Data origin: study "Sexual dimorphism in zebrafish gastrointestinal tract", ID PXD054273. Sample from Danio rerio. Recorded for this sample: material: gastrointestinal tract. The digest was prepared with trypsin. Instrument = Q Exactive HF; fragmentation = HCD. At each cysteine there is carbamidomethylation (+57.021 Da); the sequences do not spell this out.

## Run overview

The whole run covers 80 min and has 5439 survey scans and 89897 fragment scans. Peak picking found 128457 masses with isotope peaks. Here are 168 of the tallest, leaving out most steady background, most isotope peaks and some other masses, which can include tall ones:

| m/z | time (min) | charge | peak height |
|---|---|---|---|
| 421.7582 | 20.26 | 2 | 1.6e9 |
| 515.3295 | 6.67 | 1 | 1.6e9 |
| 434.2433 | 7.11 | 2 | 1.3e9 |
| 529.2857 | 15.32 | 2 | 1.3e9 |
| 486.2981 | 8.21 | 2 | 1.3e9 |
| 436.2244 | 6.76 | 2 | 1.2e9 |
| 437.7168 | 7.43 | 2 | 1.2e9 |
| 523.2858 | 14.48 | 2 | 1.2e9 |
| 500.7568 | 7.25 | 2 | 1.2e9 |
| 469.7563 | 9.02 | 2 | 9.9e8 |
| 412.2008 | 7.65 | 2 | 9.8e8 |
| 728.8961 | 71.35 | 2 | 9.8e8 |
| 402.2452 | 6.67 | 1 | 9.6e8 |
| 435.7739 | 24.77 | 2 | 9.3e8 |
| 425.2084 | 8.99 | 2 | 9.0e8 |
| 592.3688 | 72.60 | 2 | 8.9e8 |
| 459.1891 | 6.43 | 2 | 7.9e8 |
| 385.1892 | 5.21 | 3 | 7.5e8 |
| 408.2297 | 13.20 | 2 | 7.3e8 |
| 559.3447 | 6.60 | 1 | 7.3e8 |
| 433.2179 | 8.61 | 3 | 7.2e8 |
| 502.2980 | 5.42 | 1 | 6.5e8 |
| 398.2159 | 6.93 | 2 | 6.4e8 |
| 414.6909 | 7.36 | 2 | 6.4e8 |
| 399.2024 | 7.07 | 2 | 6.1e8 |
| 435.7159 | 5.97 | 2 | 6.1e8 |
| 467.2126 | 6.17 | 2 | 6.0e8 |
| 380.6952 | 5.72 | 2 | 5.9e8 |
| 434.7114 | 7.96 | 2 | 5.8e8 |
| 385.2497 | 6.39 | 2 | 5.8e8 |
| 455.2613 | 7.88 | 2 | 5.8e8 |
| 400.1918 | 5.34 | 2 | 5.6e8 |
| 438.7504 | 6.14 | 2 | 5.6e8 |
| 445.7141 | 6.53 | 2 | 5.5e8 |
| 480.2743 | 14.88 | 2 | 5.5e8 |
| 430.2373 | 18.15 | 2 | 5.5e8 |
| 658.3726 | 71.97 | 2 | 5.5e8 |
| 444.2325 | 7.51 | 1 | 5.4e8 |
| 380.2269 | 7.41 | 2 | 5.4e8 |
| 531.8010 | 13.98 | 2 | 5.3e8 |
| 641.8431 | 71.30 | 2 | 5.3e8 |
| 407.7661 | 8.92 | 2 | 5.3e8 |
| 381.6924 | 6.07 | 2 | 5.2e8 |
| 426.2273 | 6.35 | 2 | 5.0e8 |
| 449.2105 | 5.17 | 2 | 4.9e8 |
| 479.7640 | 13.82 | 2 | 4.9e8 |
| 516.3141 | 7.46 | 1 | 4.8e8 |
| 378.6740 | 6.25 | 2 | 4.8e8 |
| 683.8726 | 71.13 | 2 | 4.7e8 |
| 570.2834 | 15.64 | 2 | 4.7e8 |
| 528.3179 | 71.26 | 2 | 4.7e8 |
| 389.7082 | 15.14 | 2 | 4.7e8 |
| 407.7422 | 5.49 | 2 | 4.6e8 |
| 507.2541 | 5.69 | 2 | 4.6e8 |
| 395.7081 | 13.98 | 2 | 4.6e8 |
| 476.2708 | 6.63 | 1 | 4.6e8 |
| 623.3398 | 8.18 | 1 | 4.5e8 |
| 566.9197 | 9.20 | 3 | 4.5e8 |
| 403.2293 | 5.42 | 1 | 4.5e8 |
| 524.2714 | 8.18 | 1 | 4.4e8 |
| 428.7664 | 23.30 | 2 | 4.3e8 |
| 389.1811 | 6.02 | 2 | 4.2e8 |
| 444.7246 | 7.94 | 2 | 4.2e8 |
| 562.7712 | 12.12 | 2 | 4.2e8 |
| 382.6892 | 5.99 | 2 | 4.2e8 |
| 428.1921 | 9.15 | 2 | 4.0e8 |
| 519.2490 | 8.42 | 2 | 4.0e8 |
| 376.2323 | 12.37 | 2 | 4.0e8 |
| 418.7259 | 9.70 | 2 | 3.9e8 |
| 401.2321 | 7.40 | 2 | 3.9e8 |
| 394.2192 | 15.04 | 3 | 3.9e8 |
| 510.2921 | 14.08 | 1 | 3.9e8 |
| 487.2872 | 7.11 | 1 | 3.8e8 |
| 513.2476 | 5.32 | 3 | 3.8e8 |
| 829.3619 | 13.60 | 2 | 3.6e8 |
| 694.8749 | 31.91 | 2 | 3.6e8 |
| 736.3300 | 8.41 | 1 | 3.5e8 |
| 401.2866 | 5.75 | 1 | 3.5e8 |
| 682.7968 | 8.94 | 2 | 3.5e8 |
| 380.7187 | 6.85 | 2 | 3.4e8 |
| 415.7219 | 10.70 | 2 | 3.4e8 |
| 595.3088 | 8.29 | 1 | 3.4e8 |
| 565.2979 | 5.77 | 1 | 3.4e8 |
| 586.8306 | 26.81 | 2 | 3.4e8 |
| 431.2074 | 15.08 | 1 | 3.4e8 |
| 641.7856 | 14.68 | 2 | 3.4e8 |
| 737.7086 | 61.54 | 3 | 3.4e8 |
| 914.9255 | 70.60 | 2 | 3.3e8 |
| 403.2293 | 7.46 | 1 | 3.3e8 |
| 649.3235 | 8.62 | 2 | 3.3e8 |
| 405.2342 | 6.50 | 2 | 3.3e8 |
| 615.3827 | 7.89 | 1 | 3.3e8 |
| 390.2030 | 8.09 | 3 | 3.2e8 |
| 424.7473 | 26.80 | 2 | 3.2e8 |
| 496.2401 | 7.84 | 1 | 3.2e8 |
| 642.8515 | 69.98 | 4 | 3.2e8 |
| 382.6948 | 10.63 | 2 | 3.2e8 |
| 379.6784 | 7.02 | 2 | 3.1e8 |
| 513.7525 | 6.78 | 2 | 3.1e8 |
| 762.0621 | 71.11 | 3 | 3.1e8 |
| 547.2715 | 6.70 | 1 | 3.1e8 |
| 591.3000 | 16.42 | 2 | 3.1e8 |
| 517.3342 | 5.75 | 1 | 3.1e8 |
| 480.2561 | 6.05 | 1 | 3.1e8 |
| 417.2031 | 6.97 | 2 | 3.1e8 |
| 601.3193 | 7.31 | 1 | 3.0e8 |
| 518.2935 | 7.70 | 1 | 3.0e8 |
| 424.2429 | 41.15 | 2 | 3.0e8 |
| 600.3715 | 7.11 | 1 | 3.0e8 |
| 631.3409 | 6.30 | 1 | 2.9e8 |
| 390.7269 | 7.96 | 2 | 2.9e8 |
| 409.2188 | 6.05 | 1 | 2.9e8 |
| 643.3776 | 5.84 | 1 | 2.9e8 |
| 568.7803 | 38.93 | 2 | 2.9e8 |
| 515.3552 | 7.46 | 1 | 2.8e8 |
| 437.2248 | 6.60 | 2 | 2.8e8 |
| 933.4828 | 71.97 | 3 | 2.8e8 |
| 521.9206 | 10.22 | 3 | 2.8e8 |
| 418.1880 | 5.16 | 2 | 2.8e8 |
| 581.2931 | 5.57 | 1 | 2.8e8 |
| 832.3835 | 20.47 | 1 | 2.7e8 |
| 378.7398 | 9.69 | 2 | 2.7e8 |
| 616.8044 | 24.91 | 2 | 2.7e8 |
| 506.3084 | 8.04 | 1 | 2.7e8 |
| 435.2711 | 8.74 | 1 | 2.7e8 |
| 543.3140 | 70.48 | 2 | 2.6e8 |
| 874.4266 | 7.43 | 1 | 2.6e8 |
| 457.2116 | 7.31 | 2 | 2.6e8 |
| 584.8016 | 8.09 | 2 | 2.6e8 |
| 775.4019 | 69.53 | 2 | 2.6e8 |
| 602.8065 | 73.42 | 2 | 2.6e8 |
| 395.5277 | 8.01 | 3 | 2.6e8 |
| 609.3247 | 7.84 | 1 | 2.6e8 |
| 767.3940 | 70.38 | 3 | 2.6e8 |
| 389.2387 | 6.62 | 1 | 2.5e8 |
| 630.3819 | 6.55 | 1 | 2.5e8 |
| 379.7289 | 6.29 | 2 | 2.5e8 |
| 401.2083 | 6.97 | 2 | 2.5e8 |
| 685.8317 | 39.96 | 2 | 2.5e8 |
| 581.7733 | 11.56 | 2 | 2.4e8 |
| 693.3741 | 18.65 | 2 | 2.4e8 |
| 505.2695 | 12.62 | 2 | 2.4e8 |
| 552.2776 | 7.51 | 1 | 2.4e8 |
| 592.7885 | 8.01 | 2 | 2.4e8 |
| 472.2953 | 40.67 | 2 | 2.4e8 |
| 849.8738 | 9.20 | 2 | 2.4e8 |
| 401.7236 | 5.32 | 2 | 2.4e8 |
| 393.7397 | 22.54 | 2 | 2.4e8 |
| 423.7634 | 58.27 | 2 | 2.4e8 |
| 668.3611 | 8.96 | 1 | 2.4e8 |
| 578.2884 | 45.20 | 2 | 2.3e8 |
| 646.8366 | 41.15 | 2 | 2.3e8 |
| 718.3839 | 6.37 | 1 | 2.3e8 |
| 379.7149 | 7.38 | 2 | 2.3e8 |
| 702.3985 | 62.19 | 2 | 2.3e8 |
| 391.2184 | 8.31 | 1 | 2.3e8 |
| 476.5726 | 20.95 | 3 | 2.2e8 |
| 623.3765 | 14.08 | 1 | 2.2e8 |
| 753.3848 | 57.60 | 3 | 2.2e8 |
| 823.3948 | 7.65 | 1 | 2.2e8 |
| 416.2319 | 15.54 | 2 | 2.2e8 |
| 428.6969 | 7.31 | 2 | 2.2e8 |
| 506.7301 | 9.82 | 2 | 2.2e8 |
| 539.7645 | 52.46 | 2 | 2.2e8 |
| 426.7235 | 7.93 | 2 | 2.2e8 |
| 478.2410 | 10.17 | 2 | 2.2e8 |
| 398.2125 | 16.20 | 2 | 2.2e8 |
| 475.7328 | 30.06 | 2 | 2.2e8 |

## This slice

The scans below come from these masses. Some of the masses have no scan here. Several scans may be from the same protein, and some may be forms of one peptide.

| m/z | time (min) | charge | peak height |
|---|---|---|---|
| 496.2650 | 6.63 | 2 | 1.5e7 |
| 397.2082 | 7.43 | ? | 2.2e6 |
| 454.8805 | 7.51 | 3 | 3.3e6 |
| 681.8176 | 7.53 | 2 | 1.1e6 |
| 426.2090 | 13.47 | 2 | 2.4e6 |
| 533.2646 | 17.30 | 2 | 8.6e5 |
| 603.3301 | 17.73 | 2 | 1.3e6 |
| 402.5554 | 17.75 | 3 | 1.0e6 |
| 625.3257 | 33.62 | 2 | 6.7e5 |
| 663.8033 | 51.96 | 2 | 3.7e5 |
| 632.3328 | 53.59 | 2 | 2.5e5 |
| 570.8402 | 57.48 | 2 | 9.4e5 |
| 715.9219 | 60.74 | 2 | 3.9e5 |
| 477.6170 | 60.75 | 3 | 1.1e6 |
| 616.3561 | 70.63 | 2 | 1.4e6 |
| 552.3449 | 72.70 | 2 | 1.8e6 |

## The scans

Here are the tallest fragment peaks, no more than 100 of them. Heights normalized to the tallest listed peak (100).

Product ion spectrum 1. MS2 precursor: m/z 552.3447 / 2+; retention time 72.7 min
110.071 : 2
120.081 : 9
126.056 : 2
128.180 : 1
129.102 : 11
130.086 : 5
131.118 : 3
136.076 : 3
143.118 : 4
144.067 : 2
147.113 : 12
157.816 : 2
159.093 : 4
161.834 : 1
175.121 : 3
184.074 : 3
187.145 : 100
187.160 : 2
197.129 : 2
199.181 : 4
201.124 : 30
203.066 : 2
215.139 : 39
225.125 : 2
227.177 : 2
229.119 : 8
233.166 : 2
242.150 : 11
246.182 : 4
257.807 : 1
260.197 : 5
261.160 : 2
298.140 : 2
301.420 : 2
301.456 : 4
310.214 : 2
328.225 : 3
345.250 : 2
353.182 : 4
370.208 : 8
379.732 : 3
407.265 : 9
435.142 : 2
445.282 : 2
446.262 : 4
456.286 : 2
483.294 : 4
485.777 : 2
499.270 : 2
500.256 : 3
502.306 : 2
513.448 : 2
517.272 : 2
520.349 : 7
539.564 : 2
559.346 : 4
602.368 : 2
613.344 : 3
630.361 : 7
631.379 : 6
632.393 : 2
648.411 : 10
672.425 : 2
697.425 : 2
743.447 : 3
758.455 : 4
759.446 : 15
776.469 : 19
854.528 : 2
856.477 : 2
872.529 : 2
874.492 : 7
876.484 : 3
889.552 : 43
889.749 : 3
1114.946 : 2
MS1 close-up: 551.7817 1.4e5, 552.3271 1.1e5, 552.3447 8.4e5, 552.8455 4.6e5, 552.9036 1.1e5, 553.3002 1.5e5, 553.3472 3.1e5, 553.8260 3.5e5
Identified fragments:
147.113: y1 +K
260.197: y2 +L
407.265: y3 +F
520.349: y4 +L
648.411: y5 +Q
776.469: y6 +Q
889.552: y7 +L
445.282: y7++
215.139: b2 +TL
328.225: b3 +L
456.286: b4 +Q
697.425: b6 +QL
129.102: y1-H2O
130.086: y1-NH3
631.379: y5-NH3
759.446: y6-NH3
872.529: y7-NH3
197.129: b2-H2O
310.214: b3-H2O
187.145: a2
199.181: int LL-CO
227.177: int LL
233.166: int LF-CO
242.150: int LQ
261.160: int LF
370.208: int LQQ
483.294: int LLQQ
502.306: int QLFL
120.081: imm. F
Call: TLLQQLFLK [99%]
From: Protein BCCIP homolog (bccip, F1QQU8)

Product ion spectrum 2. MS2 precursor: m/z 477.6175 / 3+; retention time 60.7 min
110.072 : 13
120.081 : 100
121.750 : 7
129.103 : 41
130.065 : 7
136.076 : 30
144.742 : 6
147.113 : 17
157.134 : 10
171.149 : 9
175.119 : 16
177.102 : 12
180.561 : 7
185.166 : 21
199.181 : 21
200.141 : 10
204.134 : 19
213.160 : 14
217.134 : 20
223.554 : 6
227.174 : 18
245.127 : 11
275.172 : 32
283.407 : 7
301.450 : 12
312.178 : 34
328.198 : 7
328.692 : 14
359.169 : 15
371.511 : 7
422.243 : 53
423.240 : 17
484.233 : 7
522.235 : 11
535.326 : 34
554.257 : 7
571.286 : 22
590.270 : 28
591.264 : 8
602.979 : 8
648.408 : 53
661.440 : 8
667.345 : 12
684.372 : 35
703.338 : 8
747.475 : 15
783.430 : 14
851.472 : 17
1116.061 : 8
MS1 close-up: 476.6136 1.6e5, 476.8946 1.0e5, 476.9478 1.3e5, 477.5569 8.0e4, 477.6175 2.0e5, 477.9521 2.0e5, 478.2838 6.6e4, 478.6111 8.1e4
Identified fragments:
147.113: y1 +K
204.134: y2 +G
275.172: y3 +A
422.243: y4 +F
535.326: y5 +I
648.408: y6 +L
747.475: y7 +V
200.141: b2 +AK
328.198: b3 +Q
571.286: b5 +DQ
684.372: b6 +L
783.430: b7 +V
129.103: y1-H2O
554.257: b5-NH3
667.345: b6-NH3
185.166: int LV-CO
199.181: int LI-CO
213.160: int LV
227.174: int LI
120.081: imm. F
Call: AKQDQLVLIFAGK [99%]
From: Ubiquilin-4 (ubqln4, Q4G000)

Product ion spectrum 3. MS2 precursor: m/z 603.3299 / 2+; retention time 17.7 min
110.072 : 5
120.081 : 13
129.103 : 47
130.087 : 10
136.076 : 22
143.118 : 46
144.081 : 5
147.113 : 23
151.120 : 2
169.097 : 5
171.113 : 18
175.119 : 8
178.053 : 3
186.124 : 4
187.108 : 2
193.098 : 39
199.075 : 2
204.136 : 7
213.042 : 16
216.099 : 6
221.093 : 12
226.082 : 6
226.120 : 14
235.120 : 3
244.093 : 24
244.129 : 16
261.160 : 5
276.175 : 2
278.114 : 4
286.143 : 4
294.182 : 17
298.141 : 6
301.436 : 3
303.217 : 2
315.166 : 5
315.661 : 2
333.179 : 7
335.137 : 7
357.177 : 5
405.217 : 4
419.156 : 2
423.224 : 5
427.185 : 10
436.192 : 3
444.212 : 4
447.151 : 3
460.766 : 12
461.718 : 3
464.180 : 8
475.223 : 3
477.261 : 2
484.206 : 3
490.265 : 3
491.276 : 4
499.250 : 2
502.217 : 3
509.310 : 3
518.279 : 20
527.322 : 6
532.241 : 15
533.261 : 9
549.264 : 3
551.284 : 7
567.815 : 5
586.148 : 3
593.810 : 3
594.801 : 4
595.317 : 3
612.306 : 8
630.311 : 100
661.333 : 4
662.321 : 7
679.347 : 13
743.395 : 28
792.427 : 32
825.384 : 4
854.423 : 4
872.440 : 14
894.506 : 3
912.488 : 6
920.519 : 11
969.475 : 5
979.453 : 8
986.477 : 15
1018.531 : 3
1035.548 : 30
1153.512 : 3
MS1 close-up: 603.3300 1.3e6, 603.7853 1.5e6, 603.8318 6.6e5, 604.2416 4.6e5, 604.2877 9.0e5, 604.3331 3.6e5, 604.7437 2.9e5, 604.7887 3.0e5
Identified fragments:
147.113: y1 +K
294.182: y2 +F
423.224: y3 +E
551.284: y4 +Q
679.347: y5 +Q
792.427: y6 +L
920.519: y7 +K
460.766: y7++
1035.548: y8 +D
518.279: y8++
567.815: y9++ +V
171.113: b2 +AV
286.143: b3 +D
527.322: b5 +KL
912.488: b8 +QQE
129.103: y1-H2O
130.087: y1-NH3
405.217: y3-H2O
661.333: y5-H2O
662.321: y5-NH3
1018.531: y8-NH3
509.310: b5-H2O
143.118: a2
499.250: int LQQE
120.081: imm. F
Call: AVDKLQQEFK [99%]
From: Tetraspanin (cd151l, Q6P031)

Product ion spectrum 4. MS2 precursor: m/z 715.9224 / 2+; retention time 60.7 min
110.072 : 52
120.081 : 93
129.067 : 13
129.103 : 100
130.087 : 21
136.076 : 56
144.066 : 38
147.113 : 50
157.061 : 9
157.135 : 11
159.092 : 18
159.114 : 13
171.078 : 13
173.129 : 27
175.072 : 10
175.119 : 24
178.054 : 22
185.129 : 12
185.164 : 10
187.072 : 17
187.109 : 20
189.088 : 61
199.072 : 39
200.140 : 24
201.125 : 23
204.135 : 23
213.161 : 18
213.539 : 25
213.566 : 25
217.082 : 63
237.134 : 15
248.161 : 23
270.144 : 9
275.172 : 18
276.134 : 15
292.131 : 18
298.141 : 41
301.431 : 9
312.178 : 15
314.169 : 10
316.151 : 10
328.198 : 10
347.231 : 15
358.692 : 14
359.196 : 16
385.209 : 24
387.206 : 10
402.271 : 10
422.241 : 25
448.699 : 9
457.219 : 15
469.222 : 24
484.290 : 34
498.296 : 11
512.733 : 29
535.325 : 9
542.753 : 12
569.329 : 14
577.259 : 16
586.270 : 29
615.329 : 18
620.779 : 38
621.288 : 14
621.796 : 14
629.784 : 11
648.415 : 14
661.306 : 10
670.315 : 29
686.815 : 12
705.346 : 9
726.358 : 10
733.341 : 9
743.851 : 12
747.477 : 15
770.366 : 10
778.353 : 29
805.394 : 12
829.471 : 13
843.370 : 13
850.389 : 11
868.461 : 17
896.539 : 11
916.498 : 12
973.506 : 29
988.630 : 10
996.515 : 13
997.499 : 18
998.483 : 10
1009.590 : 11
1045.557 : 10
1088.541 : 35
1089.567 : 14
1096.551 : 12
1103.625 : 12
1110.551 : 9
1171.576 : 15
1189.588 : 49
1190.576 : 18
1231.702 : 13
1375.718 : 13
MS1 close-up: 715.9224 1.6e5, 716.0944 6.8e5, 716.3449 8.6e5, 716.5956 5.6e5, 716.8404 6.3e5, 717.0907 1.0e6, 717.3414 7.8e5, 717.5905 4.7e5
Same neutral mass as scan 2, in a different charge state and at about the same time. The peaks in common include scan 2's b3, y1, y2, y3, y4, y5, y6 and y7.
Identified fragments:
147.113: y1 +K
204.135: y2 +G
275.172: y3 +A
422.241: y4 +F
535.325: y5 +I
648.415: y6 +L
747.477: y7 +V
988.630: y9 +QL
1231.702: y11 +QD
200.140: b2 +AK
328.198: b3 +Q
129.103: y1-H2O
130.087: y1-NH3
187.109: y2-NH3
120.081: imm. F
Call: AKQDQLVLIFAGK [99%]
From: Ubiquilin-4 (ubqln4, Q4G000)

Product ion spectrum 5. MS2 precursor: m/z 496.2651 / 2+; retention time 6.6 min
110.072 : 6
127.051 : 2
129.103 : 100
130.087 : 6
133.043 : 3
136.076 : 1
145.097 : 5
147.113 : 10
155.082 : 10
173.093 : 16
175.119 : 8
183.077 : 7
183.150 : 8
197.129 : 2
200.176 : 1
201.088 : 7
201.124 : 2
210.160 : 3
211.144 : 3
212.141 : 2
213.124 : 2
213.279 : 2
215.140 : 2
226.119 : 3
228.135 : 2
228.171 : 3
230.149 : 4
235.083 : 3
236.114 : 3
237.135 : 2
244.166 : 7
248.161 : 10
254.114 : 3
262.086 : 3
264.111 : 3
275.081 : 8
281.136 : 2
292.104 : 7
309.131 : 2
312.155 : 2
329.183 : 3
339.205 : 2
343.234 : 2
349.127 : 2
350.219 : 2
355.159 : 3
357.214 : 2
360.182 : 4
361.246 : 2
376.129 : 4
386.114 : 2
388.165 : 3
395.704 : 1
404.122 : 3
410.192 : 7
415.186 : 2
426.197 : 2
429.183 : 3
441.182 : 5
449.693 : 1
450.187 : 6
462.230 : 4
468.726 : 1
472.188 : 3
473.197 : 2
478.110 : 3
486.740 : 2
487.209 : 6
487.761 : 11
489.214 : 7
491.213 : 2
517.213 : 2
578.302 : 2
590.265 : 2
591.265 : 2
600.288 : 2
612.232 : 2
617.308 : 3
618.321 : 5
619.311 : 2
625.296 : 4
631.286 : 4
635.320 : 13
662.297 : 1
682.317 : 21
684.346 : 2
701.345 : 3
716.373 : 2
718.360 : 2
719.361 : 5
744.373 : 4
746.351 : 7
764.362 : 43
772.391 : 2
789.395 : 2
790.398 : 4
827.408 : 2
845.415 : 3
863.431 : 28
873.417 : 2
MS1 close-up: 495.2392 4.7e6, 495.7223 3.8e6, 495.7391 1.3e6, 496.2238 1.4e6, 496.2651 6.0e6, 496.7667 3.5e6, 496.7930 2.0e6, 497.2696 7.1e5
Identified fragments:
147.113: y1 +K
248.161: y2 +T
361.246: y3 +I
578.302: y5 +GC
635.320: y6 +G
764.362: y7 +E
863.431: y8 +V
228.171: b2 +KV
357.214: b3 +E
631.286: b6 +GGC
744.373: b7 +I
845.415: b8 +T
129.103: y1-H2O
130.087: y1-NH3
230.149: y2-H2O
343.234: y3-H2O
281.136: y5-NH3++
617.308: y6-H2O
746.351: y7-H2O
210.160: b2-H2O
211.144: b2-NH3
339.205: b3-H2O
827.408: b8-H2O
200.176: a2
716.373: a7
275.081: int GGC
388.165: int GGCI
404.122: int EGGC
133.043: imm. C(cam)
Call: KVEGGCITK [99%]
From: Tetraspanin (cd151l, Q6P031)

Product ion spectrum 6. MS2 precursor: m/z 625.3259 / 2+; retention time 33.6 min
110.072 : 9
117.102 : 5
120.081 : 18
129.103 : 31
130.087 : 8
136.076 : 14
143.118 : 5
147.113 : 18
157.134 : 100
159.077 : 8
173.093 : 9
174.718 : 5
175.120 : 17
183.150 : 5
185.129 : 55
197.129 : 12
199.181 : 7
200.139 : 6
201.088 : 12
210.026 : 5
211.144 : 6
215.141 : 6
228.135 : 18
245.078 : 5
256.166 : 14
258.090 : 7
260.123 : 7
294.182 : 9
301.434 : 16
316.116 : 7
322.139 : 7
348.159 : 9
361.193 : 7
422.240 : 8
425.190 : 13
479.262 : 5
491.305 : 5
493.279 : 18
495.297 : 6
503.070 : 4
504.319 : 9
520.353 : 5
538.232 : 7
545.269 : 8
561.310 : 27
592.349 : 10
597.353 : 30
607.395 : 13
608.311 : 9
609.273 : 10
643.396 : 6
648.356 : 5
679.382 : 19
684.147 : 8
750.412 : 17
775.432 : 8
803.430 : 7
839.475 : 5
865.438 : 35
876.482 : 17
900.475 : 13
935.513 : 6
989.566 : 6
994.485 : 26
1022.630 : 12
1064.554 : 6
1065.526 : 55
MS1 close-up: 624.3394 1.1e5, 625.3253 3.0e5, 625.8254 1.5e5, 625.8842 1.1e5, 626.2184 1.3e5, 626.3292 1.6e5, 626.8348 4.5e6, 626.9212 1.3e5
Identified fragments:
147.113: y1 +K
294.182: y2 +F
422.240: y3 +Q
493.279: y4 +A
592.349: y5 +V
679.382: y6 +S
750.412: y7 +A
865.438: y8 +D
994.485: y9 +E
1065.526: y10 +A
185.129: b2 +AI
256.166: b3 +A
129.103: y1-H2O
130.087: y1-NH3
157.134: a2
159.077: int AS
173.093: int AE-CO
201.088: int AE
245.078: int ED
316.116: int AED
120.081: imm. F
Call: AIAEDASVAQFK [99%]
From: Ubiquilin-4 (ubqln4, Q4G000)

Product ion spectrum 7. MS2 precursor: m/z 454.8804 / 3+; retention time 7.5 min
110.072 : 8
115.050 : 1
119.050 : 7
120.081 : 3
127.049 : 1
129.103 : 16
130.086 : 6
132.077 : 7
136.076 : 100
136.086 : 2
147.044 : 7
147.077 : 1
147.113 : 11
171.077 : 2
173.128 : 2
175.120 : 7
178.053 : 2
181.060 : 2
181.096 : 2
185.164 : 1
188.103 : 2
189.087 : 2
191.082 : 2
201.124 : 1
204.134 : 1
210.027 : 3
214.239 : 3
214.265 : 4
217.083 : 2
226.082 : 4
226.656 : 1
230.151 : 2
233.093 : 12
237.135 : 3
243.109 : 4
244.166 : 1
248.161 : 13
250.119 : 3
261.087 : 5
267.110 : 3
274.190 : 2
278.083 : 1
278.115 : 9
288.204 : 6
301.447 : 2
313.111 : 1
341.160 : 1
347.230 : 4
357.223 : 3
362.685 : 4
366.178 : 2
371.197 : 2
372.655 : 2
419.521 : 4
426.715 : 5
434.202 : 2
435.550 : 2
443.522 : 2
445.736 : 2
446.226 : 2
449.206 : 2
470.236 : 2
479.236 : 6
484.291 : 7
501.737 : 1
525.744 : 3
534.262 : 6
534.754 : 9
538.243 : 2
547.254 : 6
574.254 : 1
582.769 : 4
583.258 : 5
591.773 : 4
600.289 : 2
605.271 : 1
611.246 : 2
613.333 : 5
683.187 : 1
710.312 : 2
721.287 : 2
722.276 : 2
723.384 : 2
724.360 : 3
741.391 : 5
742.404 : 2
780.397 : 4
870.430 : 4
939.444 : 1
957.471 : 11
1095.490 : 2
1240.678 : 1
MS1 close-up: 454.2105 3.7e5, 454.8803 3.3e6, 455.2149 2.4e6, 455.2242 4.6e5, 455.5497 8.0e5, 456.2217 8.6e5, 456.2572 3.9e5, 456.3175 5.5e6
Identified fragments:
147.113: y1 +K
248.161: y2 +T
347.230: y3 +V
484.291: y4 +H
613.333: y5 +E
741.391: y6 +Q
371.197: y6++
870.430: y7 +E
957.471: y8 +S
479.236: y8++
600.289: y10++ +NQ
278.115: b2 +YN
129.103: y1-H2O
130.086: y1-NH3
230.151: y2-H2O
723.384: y6-H2O
724.360: y6-NH3
362.685: y6-NH3++
426.715: y7-H2O++
939.444: y8-H2O
470.236: y8-H2O++
534.262: y9-H2O++
534.754: y9-NH3++
591.773: y10-NH3++
261.087: b2-NH3
250.119: a2
449.206: parent-NH3+++
173.128: int VT-CO
189.087: int SE-CO
201.124: int VT
217.083: int SE
237.135: int HV
243.109: int NQ
267.110: int EH
366.178: int EHV
110.072: imm. H
136.076: imm. Y
Call: YNQSEQEHVTK [99%]
From: Tetraspanin (cd151l, Q6P031)

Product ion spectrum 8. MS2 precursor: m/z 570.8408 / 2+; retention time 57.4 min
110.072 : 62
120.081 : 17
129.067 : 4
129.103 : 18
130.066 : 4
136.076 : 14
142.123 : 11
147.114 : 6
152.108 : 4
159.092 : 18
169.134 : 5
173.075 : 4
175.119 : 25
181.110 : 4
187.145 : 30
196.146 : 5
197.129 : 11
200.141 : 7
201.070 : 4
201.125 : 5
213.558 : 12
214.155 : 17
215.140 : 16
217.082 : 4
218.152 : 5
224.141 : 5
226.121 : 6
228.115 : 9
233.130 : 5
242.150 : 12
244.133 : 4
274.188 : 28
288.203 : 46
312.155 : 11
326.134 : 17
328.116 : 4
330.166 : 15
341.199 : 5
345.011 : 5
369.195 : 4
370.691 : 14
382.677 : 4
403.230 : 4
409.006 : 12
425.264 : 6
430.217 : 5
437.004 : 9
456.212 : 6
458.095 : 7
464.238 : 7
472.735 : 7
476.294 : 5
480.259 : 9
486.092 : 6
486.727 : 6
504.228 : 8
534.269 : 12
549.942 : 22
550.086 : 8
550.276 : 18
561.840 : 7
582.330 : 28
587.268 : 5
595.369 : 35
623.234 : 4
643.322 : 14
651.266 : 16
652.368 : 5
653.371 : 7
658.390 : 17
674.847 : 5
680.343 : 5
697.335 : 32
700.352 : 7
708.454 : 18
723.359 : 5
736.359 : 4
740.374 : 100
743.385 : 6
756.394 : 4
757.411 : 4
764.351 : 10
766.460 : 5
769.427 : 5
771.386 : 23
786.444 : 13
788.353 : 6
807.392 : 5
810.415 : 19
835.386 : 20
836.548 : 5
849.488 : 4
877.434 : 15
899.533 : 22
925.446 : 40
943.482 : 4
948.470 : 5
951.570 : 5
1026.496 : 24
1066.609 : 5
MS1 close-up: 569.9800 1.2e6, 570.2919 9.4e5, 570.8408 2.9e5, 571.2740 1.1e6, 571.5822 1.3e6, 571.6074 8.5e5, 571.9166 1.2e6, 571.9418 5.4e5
Identified fragments:
175.119: y1 +R
274.188: y2 +V
658.390: y6
786.444: y7 +Q
899.533: y8 +L
242.150: b2 +QI
769.427: y7-NH3
224.141: b2-H2O
849.488: b8-H2O
214.155: a2
561.840: parent-H2O++
Call: QILQGLVDVR [90%]
From: acylglycerol lipase (abhd6b, A0A8M1P4P5)

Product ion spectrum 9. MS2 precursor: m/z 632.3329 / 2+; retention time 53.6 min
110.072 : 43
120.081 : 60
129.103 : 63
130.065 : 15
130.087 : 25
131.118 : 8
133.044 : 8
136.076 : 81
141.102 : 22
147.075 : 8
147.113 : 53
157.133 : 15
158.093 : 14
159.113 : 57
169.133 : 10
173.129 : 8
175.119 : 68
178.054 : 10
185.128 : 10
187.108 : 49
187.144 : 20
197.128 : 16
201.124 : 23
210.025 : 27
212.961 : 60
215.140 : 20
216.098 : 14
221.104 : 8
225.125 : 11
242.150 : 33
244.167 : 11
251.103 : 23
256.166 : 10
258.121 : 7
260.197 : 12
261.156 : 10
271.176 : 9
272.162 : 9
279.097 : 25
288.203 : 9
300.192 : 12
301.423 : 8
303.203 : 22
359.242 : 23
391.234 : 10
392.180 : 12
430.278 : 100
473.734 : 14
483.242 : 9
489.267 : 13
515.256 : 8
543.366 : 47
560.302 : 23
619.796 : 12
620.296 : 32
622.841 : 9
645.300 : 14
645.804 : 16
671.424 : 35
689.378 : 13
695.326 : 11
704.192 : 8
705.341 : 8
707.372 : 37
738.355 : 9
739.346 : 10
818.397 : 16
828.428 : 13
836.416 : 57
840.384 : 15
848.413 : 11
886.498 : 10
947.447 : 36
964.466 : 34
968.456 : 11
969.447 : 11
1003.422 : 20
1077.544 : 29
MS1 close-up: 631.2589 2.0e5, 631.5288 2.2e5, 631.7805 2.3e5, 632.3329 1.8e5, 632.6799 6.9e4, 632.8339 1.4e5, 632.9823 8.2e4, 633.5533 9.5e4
Identified fragments:
147.113: y1 +K
303.203: y3 +GV
489.267: y5 +AD
560.302: y6 +A
707.372: y7 +F
836.416: y8 +E
964.466: y9 +Q
187.108: b2 +SV
300.192: b3 +I
129.103: y1-H2O
130.087: y1-NH3
818.397: y8-H2O
947.447: y9-NH3
473.734: y9-H2O++
828.428: b8-H2O
159.113: a2
120.081: imm. F
Call: SVIQEFAADGVK [99%]
From: N6-Methyl-AMP deaminase (mapda, Q4V9P6)

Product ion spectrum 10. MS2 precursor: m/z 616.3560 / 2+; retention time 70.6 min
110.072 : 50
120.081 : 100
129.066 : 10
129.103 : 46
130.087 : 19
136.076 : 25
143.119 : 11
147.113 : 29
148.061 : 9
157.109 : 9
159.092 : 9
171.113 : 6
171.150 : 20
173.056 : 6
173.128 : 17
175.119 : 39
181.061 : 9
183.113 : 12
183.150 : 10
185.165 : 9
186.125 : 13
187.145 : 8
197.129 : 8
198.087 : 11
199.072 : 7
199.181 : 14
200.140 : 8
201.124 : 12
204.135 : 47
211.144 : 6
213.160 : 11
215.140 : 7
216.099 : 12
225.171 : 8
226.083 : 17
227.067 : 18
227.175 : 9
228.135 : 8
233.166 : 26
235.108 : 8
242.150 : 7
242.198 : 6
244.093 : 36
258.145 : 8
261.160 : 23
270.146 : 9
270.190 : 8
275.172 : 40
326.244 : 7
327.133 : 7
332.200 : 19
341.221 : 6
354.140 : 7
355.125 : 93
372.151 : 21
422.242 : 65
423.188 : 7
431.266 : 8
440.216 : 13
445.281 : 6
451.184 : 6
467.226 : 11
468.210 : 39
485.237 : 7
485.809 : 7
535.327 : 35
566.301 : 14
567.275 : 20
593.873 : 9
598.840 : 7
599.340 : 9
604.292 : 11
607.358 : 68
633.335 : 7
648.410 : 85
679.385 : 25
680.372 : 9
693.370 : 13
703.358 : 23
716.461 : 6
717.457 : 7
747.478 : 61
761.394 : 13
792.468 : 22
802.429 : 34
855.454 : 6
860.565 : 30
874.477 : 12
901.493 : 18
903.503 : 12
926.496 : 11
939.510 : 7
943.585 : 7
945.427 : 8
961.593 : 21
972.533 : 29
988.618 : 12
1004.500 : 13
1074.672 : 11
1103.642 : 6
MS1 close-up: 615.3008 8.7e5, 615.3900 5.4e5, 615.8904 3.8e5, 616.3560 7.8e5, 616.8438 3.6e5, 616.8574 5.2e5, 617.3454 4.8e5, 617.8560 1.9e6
Compared with scan 4, this peptide measures about 199.13 Da lighter. The peaks in common include scan 4's y1, y2, y3, y4, y5, y6, y7 and y9.
Identified fragments:
147.113: y1 +K
204.135: y2 +G
275.172: y3 +A
422.242: y4 +F
535.327: y5 +I
648.410: y6 +L
747.478: y7 +V
860.565: y8 +L
988.618: y9 +Q
1103.642: y10 +D
244.093: b2 +QD
372.151: b3 +Q
485.237: b4 +L
129.103: y1-H2O
130.087: y1-NH3
186.125: y2-H2O
258.145: y3-NH3
226.083: b2-H2O
227.067: b2-NH3
354.140: b3-H2O
355.125: b3-NH3
467.226: b4-H2O
468.210: b4-NH3
566.301: b5-H2O
567.275: b5-NH3
679.385: b6-H2O
680.372: b6-NH3
792.468: b7-H2O
216.099: a2
607.358: parent-H2O++
129.066: int AG
185.165: int LV-CO
199.181: int LI-CO
213.160: int LV
227.175: int LI
233.166: int IF-CO
242.150: int QL
261.160: int IF
326.244: int LVL
332.200: int IFA
341.221: int QLV
445.281: int LIFA
120.081: imm. F
Call: QDQLVLIFAGK [99%]
From: Ubiquilin-4 (ubqln4, Q4G000)

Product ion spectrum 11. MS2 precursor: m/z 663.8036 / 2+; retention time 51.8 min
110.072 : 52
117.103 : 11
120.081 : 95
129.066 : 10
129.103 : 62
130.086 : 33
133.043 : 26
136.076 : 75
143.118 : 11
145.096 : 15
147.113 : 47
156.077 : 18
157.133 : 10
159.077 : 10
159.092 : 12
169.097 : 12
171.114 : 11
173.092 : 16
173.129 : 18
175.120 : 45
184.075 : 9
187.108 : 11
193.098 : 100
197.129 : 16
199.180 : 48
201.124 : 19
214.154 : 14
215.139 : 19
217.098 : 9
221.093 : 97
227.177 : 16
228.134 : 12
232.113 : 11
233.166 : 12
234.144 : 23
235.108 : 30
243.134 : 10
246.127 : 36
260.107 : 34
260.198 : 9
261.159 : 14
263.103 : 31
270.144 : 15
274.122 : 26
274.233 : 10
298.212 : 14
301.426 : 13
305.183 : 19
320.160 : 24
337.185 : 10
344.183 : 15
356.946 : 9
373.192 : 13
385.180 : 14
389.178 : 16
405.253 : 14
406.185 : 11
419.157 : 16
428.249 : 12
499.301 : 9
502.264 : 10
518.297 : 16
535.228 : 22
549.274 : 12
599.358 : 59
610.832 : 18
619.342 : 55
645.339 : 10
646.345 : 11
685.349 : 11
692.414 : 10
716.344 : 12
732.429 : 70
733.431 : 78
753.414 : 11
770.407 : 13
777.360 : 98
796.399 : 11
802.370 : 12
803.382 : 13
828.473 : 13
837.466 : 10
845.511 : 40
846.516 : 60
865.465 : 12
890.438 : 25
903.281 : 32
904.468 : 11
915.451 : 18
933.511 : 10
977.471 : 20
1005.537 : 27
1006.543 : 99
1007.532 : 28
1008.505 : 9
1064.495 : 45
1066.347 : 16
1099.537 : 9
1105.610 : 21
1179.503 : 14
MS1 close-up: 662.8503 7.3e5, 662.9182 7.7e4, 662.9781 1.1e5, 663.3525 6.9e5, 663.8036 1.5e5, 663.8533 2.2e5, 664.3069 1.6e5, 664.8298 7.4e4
Identified fragments:
175.120: y1 +R
406.185: y3 +AC
535.228: y4 +E
777.360: y6 +LE
389.178: y6++
890.438: y7 +I
977.471: y8 +S
1064.495: y9 +S
263.103: b2 +FD
419.157: b4-H2O
235.108: a2
120.081: imm. F
133.043: imm. C(cam)
Call: FDSSILEEACR [99%]
From: adenylate cyclase (adcy9a, A0A8M1RTI1)
Likely interfering peptide: GYVCIITNVASK [z=2] - y1 147.113, b2 221.093, y2 234.144, y3 305.183, b3 320.160, y6 619.342, y8 845.511, y9 1005.537

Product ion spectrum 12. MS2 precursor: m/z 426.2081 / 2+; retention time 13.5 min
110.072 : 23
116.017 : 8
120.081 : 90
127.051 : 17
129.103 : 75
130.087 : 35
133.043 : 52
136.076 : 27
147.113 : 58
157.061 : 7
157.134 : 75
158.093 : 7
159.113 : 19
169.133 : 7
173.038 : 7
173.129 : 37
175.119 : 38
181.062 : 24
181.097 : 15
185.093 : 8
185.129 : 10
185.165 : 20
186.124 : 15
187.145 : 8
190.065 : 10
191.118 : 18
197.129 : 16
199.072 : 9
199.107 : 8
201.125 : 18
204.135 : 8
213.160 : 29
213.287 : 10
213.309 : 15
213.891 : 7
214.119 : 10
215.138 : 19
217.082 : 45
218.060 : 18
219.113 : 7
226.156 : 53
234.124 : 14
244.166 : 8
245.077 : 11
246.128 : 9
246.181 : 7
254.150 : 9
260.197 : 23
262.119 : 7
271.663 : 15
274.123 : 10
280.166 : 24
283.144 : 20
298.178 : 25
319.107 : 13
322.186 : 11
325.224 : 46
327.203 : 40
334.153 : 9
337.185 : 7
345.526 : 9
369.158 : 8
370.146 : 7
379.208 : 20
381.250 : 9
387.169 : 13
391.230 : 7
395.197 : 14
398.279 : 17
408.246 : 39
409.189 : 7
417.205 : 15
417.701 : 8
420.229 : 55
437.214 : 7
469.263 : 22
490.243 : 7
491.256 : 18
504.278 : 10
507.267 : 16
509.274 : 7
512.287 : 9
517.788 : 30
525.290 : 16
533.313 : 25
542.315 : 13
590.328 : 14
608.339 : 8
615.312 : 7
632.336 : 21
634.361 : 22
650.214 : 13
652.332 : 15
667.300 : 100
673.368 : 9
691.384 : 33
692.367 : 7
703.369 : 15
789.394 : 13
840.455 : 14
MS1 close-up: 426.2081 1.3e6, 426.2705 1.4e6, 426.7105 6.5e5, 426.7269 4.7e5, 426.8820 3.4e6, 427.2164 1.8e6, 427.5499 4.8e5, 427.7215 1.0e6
Identified fragments:
147.113: y1 +K
260.197: y2 +L
420.229: y3 +C
533.313: y4 +I
634.361: y5 +T
691.384: y6 +G
218.060: b2 +CG
319.107: b3 +T
129.103: y1-H2O
130.087: y1-NH3
673.368: y6-H2O
133.043: a1
190.065: a2
417.205: parent-H2O++
417.701: parent-NH3++
Call: CGTICLK [99%]
From: Tetraspanin (cd151l, Q6P031)

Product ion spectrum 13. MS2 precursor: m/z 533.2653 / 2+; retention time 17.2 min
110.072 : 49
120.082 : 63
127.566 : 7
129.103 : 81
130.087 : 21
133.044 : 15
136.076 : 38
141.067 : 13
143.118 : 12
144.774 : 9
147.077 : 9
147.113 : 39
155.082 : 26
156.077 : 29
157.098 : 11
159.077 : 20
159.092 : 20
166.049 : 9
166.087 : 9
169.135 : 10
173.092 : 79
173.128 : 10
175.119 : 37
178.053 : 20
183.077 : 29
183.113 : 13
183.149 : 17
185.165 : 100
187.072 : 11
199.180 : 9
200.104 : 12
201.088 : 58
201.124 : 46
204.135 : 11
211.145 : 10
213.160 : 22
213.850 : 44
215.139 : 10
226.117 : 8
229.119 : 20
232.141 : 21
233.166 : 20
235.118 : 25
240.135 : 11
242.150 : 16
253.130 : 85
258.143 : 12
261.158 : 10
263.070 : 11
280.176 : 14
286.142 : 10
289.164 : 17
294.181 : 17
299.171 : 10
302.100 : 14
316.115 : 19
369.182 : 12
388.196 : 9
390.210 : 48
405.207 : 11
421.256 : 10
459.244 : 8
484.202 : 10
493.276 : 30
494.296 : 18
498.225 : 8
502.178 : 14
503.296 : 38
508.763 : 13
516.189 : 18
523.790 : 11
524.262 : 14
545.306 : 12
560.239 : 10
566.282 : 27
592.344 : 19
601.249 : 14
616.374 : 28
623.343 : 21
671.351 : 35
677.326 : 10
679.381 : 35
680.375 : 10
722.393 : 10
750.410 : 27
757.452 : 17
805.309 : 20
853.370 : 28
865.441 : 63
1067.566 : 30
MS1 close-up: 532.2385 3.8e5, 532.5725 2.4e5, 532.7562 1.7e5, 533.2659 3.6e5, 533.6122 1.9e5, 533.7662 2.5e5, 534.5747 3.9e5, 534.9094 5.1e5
Relative to scan 6, the neutral mass is about 184.12 Da lighter. Shared peaks include scan 6's y1, y2, y4, y5, y6, y7 and y8.
Identified fragments:
147.113: y1 +K
294.181: y2 +F
493.276: y4 +AQ
592.344: y5 +V
679.381: y6 +S
750.410: y7 +A
865.441: y8 +D
201.088: b2 +AE
316.115: b3 +D
129.103: y1-H2O
130.087: y1-NH3
405.207: y3-NH3
183.077: b2-H2O
173.092: a2
524.262: parent-H2O++
240.135: int ASV-H2O
258.143: int ASV
299.171: int VAQ
120.082: imm. F
Call: AEDASVAQFK [99%]
From: Ubiquilin-4 (ubqln4, Q4G000)

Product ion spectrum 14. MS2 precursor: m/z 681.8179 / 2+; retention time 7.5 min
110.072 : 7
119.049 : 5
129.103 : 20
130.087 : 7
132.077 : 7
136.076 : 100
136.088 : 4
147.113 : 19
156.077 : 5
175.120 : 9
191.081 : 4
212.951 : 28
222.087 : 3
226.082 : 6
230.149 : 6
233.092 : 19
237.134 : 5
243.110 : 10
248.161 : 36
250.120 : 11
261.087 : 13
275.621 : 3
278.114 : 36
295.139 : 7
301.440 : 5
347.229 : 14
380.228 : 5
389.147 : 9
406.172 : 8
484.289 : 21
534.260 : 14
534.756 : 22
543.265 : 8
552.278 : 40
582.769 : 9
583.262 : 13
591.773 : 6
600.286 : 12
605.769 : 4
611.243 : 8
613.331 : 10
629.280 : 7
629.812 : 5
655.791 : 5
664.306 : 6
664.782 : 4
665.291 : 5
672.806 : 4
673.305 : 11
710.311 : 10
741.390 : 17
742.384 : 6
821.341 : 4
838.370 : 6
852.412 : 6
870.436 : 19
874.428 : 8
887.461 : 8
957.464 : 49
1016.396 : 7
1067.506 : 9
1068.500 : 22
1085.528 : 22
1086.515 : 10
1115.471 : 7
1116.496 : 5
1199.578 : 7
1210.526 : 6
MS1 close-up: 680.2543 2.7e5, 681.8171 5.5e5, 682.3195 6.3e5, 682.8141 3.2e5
The same neutral mass as scan 7, in a different charge state and at about the same time. The peaks in common include that scan's y2, y3, y4, y5, y6, y7, y8 and y10++.
Identified fragments:
147.113: y1 +K
248.161: y2 +T
347.229: y3 +V
484.289: y4 +H
613.331: y5 +E
741.390: y6 +Q
870.436: y7 +E
957.464: y8 +S
1085.528: y9 +Q
543.265: y9++
600.286: y10++ +N
278.114: b2 +YN
406.172: b3 +Q
1115.471: b9
129.103: y1-H2O
130.087: y1-NH3
230.149: y2-H2O
1067.506: y9-H2O
1068.500: y9-NH3
534.260: y9-H2O++
534.756: y9-NH3++
591.773: y10-NH3++
261.087: b2-NH3
389.147: b3-NH3
250.120: a2
673.305: parent-NH3++
237.134: int HV
243.110: int NQ
110.072: imm. H
136.076: imm. Y
Call: YNQSEQEHVTK [99%]
From: Tetraspanin (cd151l, Q6P031)

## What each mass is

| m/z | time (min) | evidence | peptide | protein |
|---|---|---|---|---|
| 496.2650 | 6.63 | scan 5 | KVEGGCITK | cd151l |
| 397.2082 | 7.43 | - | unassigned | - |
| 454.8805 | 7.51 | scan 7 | YNQSEQEHVTK | cd151l |
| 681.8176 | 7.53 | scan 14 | YNQSEQEHVTK | cd151l |
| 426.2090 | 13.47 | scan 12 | CGTICLK | cd151l |
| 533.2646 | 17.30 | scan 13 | AEDASVAQFK | ubqln4 |
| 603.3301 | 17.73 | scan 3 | AVDKLQQEFK | cd151l |
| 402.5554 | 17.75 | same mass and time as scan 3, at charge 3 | AVDKLQQEFK | cd151l |
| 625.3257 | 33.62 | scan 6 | AIAEDASVAQFK | ubqln4 |
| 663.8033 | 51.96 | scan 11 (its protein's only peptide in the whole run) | FDSSILEEACR | adcy9a (rests on one peptide) |
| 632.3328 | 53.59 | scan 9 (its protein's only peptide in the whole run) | SVIQEFAADGVK | mapda (rests on one peptide) |
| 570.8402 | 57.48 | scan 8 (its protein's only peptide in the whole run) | QILQGLVDVR | abhd6b (rests on one peptide) |
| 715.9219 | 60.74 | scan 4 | AKQDQLVLIFAGK | ubqln4 |
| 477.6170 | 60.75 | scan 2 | AKQDQLVLIFAGK | ubqln4 |
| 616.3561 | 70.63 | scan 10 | QDQLVLIFAGK | ubqln4 |
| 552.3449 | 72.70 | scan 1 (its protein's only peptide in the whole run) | TLLQQLFLK | bccip (rests on one peptide) |

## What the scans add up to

- Scans 2, 4, 6, 10 and 13: 4 peptides of Ubiquilin-4 (ubqln4, Q4G000). These scans cover residues 40-51 and 60-72 of its 599 residues.
- Scans 3, 5, 7, 12 and 14: 4 peptides of Tetraspanin (cd151l, Q6P031). These scans cover residues 11-17, 134-154 and 204-212 of its 254 residues.